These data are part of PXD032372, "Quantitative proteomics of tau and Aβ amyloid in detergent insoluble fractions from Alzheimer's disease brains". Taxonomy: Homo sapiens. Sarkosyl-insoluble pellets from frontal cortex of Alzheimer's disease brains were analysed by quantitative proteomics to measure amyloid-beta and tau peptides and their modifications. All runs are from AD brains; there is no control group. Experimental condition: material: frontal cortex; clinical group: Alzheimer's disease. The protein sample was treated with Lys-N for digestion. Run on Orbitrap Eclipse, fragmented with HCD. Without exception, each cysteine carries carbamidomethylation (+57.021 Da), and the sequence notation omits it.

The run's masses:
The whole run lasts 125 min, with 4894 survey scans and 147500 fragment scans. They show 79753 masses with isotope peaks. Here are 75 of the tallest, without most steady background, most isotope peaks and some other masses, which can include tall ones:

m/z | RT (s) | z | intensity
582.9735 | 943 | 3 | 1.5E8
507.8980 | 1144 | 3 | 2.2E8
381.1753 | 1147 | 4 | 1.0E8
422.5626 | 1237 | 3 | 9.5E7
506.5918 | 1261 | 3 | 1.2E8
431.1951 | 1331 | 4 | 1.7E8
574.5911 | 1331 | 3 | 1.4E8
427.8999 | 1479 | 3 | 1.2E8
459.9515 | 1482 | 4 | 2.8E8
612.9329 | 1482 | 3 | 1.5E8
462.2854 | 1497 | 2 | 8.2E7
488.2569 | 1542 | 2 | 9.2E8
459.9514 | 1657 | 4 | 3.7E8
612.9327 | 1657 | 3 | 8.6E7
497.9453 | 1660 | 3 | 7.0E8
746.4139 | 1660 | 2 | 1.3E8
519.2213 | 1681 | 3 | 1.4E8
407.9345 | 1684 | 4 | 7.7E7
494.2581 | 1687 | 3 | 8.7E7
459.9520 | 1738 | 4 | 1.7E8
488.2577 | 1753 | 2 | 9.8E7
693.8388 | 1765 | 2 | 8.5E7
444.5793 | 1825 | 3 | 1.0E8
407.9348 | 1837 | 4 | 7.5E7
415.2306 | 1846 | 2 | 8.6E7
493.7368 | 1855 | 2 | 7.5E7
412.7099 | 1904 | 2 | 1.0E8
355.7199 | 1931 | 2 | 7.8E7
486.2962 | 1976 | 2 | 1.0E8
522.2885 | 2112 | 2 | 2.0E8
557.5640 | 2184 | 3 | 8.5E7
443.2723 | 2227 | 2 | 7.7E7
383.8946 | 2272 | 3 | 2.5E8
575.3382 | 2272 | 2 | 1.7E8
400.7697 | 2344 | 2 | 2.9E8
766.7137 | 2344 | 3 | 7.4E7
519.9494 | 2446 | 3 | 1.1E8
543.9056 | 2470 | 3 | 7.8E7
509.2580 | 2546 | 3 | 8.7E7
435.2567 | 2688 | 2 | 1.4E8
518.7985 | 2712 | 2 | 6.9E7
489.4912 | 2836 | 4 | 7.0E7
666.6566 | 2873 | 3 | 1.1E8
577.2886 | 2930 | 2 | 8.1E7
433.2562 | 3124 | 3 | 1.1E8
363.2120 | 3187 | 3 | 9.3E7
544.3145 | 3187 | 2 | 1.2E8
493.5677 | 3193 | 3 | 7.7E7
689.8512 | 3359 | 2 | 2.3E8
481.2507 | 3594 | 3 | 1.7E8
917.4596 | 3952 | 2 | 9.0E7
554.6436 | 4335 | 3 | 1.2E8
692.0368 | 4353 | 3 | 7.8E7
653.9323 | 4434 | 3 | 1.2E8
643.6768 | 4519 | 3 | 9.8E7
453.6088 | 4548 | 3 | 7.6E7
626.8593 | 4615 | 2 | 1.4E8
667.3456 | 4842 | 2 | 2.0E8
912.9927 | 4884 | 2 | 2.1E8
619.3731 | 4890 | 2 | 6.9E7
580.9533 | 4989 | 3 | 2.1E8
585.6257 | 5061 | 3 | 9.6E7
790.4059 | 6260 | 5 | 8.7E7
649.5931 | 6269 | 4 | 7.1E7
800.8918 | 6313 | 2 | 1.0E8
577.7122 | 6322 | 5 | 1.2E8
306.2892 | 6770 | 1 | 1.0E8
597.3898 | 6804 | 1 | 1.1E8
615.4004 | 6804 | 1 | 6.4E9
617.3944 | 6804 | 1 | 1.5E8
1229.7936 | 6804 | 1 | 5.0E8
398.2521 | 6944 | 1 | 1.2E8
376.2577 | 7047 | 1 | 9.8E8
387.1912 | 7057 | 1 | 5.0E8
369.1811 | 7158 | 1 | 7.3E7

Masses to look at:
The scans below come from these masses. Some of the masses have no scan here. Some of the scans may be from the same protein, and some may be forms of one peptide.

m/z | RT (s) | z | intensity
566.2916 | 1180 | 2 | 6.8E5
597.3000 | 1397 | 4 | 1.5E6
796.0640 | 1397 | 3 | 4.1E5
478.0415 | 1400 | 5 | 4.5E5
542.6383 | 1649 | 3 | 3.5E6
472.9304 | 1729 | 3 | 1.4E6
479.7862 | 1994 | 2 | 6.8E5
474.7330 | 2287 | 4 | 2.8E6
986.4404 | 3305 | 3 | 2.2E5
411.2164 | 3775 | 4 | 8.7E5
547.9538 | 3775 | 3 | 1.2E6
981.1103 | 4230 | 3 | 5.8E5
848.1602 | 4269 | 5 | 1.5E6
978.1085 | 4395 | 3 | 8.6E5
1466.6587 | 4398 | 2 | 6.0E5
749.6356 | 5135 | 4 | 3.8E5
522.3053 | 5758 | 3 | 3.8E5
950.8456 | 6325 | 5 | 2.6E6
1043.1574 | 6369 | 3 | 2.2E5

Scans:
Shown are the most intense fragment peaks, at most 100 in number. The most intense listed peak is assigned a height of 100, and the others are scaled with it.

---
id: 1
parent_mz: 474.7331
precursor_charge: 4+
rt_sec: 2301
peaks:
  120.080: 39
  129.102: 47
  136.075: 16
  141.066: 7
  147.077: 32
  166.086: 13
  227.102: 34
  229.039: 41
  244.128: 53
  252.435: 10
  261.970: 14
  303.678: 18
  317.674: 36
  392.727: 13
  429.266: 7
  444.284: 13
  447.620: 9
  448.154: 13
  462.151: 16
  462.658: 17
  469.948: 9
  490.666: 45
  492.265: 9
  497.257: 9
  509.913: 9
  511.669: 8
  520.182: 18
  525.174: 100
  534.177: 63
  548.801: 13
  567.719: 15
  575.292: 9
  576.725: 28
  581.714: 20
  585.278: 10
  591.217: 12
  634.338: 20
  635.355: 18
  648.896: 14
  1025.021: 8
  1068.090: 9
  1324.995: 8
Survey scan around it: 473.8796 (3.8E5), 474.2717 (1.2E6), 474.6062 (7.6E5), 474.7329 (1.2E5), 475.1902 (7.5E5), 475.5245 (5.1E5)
Interpretation: unknown

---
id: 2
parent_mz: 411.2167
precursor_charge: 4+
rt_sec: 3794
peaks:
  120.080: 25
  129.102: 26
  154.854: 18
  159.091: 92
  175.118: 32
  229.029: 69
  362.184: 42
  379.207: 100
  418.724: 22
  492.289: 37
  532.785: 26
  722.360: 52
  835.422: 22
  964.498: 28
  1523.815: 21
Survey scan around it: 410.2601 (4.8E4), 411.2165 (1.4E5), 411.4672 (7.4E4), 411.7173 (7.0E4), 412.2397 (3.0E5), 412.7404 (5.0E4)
Interpretation: KGHQAAEIEWLGFR
Estimated confidence: very likely
Also possible: n/a
Protein: Ermin (ERMN, Q8TAM6)
Fragment ions: 175.118 y(1), 379.207 y(3), 492.289 y(4), 722.360 b(7), 362.184 y(3)-NH3, 120.080 imm. F, 159.091 imm. W

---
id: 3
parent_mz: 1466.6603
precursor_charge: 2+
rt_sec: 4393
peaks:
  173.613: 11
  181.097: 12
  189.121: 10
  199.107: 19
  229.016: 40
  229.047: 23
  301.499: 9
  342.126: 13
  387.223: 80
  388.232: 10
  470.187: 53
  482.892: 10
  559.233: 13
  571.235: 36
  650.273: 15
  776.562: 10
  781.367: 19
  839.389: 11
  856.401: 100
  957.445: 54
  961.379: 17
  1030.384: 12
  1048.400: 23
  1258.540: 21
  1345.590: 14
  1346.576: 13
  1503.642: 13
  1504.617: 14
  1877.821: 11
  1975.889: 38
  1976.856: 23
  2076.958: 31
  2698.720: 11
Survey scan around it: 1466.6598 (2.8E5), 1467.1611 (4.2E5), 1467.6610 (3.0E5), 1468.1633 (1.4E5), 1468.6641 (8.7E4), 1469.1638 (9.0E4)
Interpretation: KEEGDASEDSPLSSASSQAVTPDEQPTLG
Estimated confidence: very likely
Also possible: n/a
Protein: Ermin (ERMN, Q8TAM6)
Fragment ions: 189.121 y(2), 387.223 y(4), 856.401 y(8), 957.445 y(9), 559.233 b(5), 961.379 b(9), 1048.400 b(10), 1258.540 b(12), 1345.590 b(13), 1503.642 b(15), 1975.889 b(20), 2076.958 b(21), 839.389 y(8)-NH3, 1030.384 b(10)-H2O, 181.097 internal-TP-H2O, 199.107 internal-TP, 342.126 internal-PDE, 470.187 internal-PDEQ

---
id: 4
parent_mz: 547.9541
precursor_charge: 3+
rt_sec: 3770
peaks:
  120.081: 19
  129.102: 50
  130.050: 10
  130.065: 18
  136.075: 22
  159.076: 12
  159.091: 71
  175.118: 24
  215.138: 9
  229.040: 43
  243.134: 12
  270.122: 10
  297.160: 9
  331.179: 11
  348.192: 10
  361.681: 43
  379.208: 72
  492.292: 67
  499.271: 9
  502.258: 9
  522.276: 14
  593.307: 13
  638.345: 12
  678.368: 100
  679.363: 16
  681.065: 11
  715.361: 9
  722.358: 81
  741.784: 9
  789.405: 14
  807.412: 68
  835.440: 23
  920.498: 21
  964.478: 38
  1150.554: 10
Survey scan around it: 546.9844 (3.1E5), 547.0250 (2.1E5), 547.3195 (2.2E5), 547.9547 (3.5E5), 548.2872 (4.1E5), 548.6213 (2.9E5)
Same neutral mass as scan 2, at another charge and at about the same time. Recurring here: that scan's b(7), y(1), y(3) and y(4).
Interpretation: KGHQAAEIEWLGFR
Estimated confidence: near certain
Also possible: n/a
Protein: Ermin (ERMN, Q8TAM6)
Fragment ions: 175.118 y(1), 379.208 y(3), 492.292 y(4), 678.368 y(5), 807.412 y(6), 920.498 y(7), 522.276 b(5), 593.307 b(6), 297.160 b(6)^2+, 722.358 b(7), 361.681 b(7)^2+, 835.440 b(8), 964.478 b(9), 1150.554 b(10), 331.179 y(5)-NH3^2+, 789.405 y(6)-H2O, 215.138 internal-EI-CO, 243.134 internal-EI, 120.081 imm. F, 159.091 imm. W

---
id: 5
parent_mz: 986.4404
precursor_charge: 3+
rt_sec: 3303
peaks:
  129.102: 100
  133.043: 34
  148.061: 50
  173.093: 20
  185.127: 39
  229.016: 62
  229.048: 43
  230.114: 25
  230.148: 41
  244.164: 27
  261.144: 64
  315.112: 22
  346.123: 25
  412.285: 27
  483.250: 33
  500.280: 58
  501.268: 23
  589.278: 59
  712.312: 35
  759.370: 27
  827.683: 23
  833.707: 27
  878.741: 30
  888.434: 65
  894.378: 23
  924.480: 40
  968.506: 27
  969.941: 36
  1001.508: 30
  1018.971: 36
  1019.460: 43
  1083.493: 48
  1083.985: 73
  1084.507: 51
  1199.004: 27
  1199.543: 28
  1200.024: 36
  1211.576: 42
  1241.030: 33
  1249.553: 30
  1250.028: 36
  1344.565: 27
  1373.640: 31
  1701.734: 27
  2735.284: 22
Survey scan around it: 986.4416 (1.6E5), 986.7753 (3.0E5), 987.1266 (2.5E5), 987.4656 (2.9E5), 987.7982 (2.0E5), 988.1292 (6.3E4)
Interpretation: KAVIKNADM(ox)SEEM(ox)QQDSVECATQALE
Estimated confidence: very likely
Also possible: n/a
Protein: Dynein light chain 1, cytoplasmic (DYNLL1, P63167)
Fragment ions: 148.061 y(1), 261.144 y(2), 412.285 b(4), 1018.971 b(18)^2+, 1083.493 b(19)^2+, 1199.004 b(21)^2+, 1249.553 b(22)^2+, 1241.030 b(22)-NH3^2+, 133.043 imm. C(cam), 1083.985 b(19)^2+ 13C

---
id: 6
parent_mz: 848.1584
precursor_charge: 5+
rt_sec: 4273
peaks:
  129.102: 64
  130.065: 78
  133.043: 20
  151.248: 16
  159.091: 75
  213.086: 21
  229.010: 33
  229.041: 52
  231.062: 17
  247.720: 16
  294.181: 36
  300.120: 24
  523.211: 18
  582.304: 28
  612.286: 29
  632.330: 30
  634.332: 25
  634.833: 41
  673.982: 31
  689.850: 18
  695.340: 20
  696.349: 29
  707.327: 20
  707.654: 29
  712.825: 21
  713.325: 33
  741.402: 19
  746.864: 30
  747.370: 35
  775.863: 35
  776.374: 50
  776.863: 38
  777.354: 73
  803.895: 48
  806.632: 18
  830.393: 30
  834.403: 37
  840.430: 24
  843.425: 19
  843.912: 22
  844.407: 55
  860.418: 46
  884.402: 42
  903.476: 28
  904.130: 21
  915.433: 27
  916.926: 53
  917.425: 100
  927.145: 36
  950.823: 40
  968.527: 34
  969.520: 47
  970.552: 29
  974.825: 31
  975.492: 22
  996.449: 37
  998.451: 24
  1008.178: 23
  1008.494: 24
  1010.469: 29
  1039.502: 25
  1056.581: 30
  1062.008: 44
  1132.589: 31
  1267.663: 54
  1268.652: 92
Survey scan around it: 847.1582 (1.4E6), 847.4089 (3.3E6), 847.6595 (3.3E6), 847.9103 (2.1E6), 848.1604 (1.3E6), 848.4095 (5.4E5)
Interpretation: KHDEEQKVWDEEIDDDDDDNCNNDEDEVRVIEFK
Estimated confidence: toss-up
Also possible: n/a
Protein: Ermin (ERMN, Q8TAM6), if the peptide is right
Fragment ions: 294.181 y(2), 632.330 y(10)^2+, 689.850 y(11)^2+, 746.864 y(12)^2+, 803.895 y(13)^2+, 998.451 y(16)^2+, 712.825 b(11)^2+, 777.354 b(12)^2+, 129.102 y(1)-H2O, 133.043 imm. C(cam), 159.091 imm. W, 713.325 b(11)^2+ 13C, 747.370 y(12)^2+ 13C

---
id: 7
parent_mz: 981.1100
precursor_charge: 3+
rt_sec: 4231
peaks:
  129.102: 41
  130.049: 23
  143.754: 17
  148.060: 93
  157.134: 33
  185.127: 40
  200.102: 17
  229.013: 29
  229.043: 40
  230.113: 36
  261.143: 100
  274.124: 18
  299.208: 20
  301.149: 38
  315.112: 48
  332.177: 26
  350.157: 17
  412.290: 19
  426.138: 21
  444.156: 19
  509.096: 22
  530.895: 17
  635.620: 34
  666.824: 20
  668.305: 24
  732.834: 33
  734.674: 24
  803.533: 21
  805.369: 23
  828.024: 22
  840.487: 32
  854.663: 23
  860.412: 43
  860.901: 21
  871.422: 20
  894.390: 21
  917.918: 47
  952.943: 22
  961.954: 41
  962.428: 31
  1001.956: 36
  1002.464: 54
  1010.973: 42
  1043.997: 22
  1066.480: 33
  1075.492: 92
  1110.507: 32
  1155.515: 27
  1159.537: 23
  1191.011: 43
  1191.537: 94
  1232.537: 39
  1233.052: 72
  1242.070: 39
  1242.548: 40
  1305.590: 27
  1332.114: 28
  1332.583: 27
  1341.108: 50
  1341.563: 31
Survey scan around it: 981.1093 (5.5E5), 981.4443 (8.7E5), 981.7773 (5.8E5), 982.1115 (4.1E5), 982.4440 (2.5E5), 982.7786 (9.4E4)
Compared with scan 5, this peptide measures about 15.99 Da lighter. Recurring here: that scan's b(4), y(1) and y(2). Shifted by that mass, divided by the ion's charge: scan 5's b(18)^2+ to 1010.973, b(19)^2+ to 1075.492, b(21)^2+ to 1191.011.
Interpretation: KAVIKNADM(ox)SEEMQQDSVECATQALE
Estimated confidence: very likely
Also possible: KAVIKNADMSEEM(ox)QQDSVECATQALE, long shot
Same sequence; the site is what is uncertain.
Protein: Dynein light chain 1, cytoplasmic (DYNLL1, P63167)
Fragment ions (best match): 148.060 y(1), 261.143 y(2), 332.177 y(3), 299.208 b(3), 412.290 b(4), 840.487 b(8), 666.824 b(12)^2+, 860.412 b(15)^2+, 917.918 b(16)^2+, 1010.973 b(18)^2+, 1075.492 b(19)^2+, 1155.515 b(20)^2+, 1191.011 b(21)^2+, 1305.590 b(23)^2+, 1341.108 b(24)^2+, 130.049 y(1)-H2O, 1002.464 y(9)-H2O, 1332.583 y(12)-H2O, 1001.956 b(18)-H2O^2+, 1066.480 b(19)-H2O^2+, 1232.537 b(22)-H2O^2+, 1233.052 b(22)-NH3^2+, 1332.114 b(24)-H2O^2+, 157.134 internal-AL-CO, 185.127 internal-AL, 200.102 internal-QA, 230.113 internal-TQ, 301.149 internal-ATQ

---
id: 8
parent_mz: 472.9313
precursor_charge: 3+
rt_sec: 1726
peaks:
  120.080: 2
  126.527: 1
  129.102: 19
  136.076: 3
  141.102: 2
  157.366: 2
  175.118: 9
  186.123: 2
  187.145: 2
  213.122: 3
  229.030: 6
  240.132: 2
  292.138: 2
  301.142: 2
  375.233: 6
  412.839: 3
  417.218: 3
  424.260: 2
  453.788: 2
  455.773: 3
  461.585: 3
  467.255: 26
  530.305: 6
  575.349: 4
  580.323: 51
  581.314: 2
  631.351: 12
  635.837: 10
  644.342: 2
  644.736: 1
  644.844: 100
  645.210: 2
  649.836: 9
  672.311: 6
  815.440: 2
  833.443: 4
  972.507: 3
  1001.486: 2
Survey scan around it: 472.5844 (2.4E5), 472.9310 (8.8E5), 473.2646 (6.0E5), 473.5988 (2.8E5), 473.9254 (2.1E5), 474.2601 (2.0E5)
Interpretation: KEGIREETVSLR
Estimated confidence: near certain
Also possible: n/a
Protein: Proteasome subunit beta type-1 (PSMB1, P20618)
Fragment ions: 175.118 y(1), 375.233 y(3), 575.349 y(5), 417.218 y(7)^2+, 580.323 y(10)^2+, 644.844 y(11)^2+, 972.507 y(8)-NH3, 635.837 y(11)-H2O^2+, 240.132 b(2)-H2O, 467.255 precursor-NH3^3+

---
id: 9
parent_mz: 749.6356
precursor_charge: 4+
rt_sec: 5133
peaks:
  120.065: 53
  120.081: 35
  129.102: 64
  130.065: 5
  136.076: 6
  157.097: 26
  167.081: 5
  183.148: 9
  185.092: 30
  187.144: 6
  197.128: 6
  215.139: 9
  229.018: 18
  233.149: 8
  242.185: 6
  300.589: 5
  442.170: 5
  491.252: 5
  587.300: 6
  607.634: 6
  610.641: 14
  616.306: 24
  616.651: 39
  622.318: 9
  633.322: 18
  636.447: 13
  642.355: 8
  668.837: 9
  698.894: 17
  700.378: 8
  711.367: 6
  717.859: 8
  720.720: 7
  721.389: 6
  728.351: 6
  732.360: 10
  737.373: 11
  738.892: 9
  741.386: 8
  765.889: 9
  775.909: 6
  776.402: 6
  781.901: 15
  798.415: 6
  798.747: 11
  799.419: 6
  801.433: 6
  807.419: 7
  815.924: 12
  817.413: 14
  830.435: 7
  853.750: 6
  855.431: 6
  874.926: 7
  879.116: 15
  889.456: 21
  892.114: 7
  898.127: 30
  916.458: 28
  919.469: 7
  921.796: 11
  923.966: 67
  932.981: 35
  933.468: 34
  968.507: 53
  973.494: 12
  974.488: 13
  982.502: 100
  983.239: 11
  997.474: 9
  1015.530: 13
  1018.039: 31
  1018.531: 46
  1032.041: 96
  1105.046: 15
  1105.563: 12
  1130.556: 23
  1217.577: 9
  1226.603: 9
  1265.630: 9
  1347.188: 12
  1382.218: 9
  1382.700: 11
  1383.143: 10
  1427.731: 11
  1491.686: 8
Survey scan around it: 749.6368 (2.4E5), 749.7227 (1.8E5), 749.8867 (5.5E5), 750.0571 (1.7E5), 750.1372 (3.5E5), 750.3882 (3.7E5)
Interpretation: KISEELTDVDSPLPHYRVEPSLEGALT
Estimated confidence: near certain
Also possible: n/a
Protein: Ermin (ERMN, Q8TAM6)
Fragment ions: 120.065 y(1), 233.149 y(2), 491.252 y(13)^3+, 732.360 y(20)^3+, 242.185 b(2), 587.300 b(5), 700.378 b(6), 801.433 b(7), 916.458 b(8), 1015.530 b(9), 1130.556 b(10), 1217.577 b(11), 1427.731 b(13), 1105.046 b(19)^2+, 798.415 b(21)^3+, 879.116 b(23)^3+, 898.127 b(24)^3+, 1382.218 b(25)^2+, 921.796 b(25)^3+, 215.139 y(2)-H2O, 775.909 y(14)-H2O^2+, 776.402 y(14)-NH3^2+, 982.502 b(17)-NH3^2+, 1032.041 b(18)-NH3^2+, 136.076 imm. Y, 798.747 b(21)^3+ 13C

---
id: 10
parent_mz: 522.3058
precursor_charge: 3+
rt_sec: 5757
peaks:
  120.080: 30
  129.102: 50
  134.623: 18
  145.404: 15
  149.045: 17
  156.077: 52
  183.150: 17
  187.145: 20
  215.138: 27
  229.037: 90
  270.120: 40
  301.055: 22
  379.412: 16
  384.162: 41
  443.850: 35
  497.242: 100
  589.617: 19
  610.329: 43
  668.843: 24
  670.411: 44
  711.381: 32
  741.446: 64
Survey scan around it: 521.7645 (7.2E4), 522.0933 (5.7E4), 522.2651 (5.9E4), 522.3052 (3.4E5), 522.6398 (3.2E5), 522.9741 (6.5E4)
Interpretation: KISIVEALTLLNNH
Estimated confidence: near certain
Also possible: n/a
Protein: NADH dehydrogenase [ubiquinone] 1 alpha subcomplex assembly factor 4 (NDUFAF4, Q9P032)
Fragment ions: 156.077 y(1), 270.120 y(2), 384.162 y(3), 497.242 y(4), 610.329 y(5), 711.381 y(6), 670.411 b(6), 741.446 b(7), 187.145 internal-LT-CO, 215.138 internal-LT

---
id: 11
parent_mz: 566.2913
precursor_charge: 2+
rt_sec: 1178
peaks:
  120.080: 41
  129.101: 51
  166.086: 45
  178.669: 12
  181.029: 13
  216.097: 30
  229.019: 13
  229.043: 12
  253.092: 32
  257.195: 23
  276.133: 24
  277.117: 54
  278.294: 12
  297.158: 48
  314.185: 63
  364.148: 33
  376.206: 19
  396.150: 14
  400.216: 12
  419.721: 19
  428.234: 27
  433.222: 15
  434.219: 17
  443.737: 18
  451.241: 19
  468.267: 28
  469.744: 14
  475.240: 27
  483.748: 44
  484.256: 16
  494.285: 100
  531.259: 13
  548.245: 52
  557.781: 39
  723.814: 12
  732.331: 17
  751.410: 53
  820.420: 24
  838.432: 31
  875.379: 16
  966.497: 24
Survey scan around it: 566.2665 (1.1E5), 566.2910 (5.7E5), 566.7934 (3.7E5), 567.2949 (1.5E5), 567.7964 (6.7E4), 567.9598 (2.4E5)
Interpretation: KKHEEVSQF
Estimated confidence: likely
Also possible: n/a
Protein: Ermin (ERMN, Q8TAM6), if the peptide is right
Fragment ions: 166.086 y(1), 875.379 y(7), 257.195 b(2), 751.410 b(6), 376.206 b(6)^2+, 838.432 b(7), 419.721 b(7)^2+, 966.497 b(8), 483.748 b(8)^2+, 276.133 y(2)-H2O, 277.117 y(2)-NH3, 364.148 y(3)-NH3, 820.420 b(7)-H2O, 475.240 b(8)-NH3^2+, 557.781 precursor-NH3^2+, 216.097 internal-SQ, 396.150 internal-HEE, 120.080 imm. F

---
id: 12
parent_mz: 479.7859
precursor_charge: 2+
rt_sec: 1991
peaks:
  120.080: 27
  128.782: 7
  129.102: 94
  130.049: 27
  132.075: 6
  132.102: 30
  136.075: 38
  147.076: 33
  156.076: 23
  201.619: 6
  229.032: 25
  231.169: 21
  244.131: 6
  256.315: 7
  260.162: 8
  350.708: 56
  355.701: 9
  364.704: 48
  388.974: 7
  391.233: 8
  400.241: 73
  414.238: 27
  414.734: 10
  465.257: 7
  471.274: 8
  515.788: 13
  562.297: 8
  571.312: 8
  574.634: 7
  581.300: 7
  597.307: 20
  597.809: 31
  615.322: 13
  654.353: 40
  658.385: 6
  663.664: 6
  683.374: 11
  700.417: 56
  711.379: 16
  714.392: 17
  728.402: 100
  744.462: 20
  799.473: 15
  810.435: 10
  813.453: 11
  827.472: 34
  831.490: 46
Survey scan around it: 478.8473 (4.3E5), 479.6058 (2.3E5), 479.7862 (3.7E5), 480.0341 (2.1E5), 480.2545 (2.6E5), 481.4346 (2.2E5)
Interpretation: KDRAGSIVL
Estimated confidence: near certain
Also possible: n/a
Protein: Actin-related protein 2/3 complex subunit 5 (ARPC5, O15511)
Fragment ions: 132.102 y(1), 231.169 y(2), 244.131 b(2), 471.274 b(4), 615.322 b(6), 728.402 b(7), 364.704 b(7)^2+, 827.472 b(8), 414.238 b(8)^2+, 813.453 y(8)-NH3, 597.307 b(6)-H2O, 711.379 b(7)-NH3, 355.701 b(7)-H2O^2+, 810.435 b(8)-NH3, 799.473 a(8)

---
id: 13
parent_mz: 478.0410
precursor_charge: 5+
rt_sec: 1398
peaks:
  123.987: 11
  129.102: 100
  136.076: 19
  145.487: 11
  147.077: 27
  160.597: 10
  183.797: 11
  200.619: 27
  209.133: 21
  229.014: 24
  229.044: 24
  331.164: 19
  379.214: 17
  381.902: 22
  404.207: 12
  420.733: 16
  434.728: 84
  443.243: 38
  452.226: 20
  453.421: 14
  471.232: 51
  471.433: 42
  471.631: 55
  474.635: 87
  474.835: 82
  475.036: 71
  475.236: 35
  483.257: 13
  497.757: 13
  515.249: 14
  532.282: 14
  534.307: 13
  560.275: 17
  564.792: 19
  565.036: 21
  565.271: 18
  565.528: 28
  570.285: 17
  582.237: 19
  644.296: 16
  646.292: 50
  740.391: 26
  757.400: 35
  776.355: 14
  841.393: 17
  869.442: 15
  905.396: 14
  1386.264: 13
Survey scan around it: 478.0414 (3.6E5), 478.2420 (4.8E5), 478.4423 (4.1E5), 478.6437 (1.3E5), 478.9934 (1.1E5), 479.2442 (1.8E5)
Interpretation: KERITEQPLKEEEDEDRKN
Estimated confidence: near certain
Also possible: n/a
Protein: Ermin (ERMN, Q8TAM6)
Fragment ions: 209.133 y(3)^2+, 532.282 y(4), 331.164 y(5)^2+, 776.355 y(6), 905.396 y(7), 582.237 y(9)^2+, 646.292 y(10)^2+, 379.214 b(6)^2+, 443.243 b(7)^2+, 200.619 y(3)-NH3^2+, 515.249 y(4)-NH3, 644.296 y(5)-NH3, 740.391 b(6)-NH3, 434.728 b(7)-NH3^2+, 483.257 b(8)-NH3^2+, 474.635 precursor-NH3^5+, 474.835 precursor-NH3^5+ 13C, 475.036 precursor-NH3^5+ 13C2, 475.236 precursor-NH3^5+ 13C3

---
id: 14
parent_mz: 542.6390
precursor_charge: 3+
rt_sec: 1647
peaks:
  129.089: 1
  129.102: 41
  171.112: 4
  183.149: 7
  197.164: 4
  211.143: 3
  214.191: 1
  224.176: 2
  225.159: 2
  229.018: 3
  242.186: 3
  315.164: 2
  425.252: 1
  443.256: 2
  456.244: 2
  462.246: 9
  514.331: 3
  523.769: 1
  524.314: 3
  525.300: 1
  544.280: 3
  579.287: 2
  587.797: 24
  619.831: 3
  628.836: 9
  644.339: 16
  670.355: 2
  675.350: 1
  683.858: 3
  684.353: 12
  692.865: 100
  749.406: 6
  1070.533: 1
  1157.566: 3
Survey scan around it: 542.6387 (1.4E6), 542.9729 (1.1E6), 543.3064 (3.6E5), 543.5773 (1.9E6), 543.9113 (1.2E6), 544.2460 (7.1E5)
Interpretation: KIPLSGSNQEIRRQ
Estimated confidence: very likely
Also possible: n/a
Protein: Ermin (ERMN, Q8TAM6)
Fragment ions: 544.280 y(9)^2+, 587.797 y(10)^2+, 644.339 y(11)^2+, 692.865 y(12)^2+, 462.246 y(12)^3+, 749.406 y(13)^2+, 242.186 b(2), 1070.533 y(9)-NH3, 1157.566 y(10)-NH3, 579.287 y(10)-NH3^2+, 683.858 y(12)-H2O^2+, 684.353 y(12)-NH3^2+, 224.176 b(2)-H2O, 225.159 b(2)-NH3, 214.191 a(2), 183.149 internal-IP-CO, 211.143 internal-IP

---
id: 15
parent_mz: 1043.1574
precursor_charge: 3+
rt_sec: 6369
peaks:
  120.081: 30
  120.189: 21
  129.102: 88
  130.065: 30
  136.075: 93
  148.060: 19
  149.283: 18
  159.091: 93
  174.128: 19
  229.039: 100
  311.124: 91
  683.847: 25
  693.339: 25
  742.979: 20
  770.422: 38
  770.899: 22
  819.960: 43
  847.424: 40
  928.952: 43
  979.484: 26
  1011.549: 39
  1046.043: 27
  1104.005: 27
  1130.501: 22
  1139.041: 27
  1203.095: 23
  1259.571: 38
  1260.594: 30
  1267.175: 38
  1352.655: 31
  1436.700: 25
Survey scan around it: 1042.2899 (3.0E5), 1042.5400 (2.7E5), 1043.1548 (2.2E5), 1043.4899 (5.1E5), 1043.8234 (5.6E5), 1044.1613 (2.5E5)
Interpretation: KEIGLWFHPEELVDYTSCAQNWIYE
Estimated confidence: very likely
Also possible: n/a
Protein: Nucleoside diphosphate kinase A (NME1, P15531)
Fragment ions: 148.060 y(1), 311.124 y(2), 1011.549 b(8), 683.847 b(11)^2+, 847.424 b(14)^2+, 928.952 b(15)^2+, 979.484 b(16)^2+, 1259.571 b(21)^2+, 1352.655 b(22)^2+, 120.081 imm. F, 136.075 imm. Y, 159.091 imm. W

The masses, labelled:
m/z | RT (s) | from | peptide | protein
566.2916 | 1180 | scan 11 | KKHEEVSQF (uncertain) | ERMN, if the peptide is right
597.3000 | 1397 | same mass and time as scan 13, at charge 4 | KERITEQPLKEEEDEDRKN | ERMN
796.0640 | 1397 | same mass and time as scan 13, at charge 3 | KERITEQPLKEEEDEDRKN | ERMN
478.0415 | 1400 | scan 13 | KERITEQPLKEEEDEDRKN | ERMN
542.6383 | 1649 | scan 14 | KIPLSGSNQEIRRQ | ERMN
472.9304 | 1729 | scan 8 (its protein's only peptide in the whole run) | KEGIREETVSLR | PSMB1 (rests on one peptide)
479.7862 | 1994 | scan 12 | KDRAGSIVL | ARPC5
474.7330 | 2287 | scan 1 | unassigned | -
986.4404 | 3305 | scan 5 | KAVIKNADM(ox)SEEM(ox)QQDSVECATQALE | DYNLL1
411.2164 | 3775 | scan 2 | KGHQAAEIEWLGFR | ERMN
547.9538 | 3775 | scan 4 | KGHQAAEIEWLGFR | ERMN
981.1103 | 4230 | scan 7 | KAVIKNADM(ox)SEEMQQDSVECATQALE (site uncertain) | DYNLL1
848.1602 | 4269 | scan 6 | KHDEEQKVWDEEIDDDDDDNCNNDEDEVRVIEFK (uncertain) | ERMN, if the peptide is right
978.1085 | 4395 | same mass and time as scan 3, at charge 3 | KEEGDASEDSPLSSASSQAVTPDEQPTLG | ERMN
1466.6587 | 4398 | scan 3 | KEEGDASEDSPLSSASSQAVTPDEQPTLG | ERMN
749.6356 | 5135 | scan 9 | KISEELTDVDSPLPHYRVEPSLEGALT | ERMN
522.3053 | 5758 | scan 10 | KISIVEALTLLNNH | NDUFAF4
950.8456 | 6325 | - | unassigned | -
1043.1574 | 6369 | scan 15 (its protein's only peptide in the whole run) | KEIGLWFHPEELVDYTSCAQNWIYE | NME1 (rests on one peptide)

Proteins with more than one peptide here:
- Scans 2, 3, 4, 9, 13 and 14: 5 peptides of Ermin (ERMN, Q8TAM6). These scans cover residues 28-54, 117-163 and 217-245 of its 284 residues. Scans 6 and 11 may belong here too.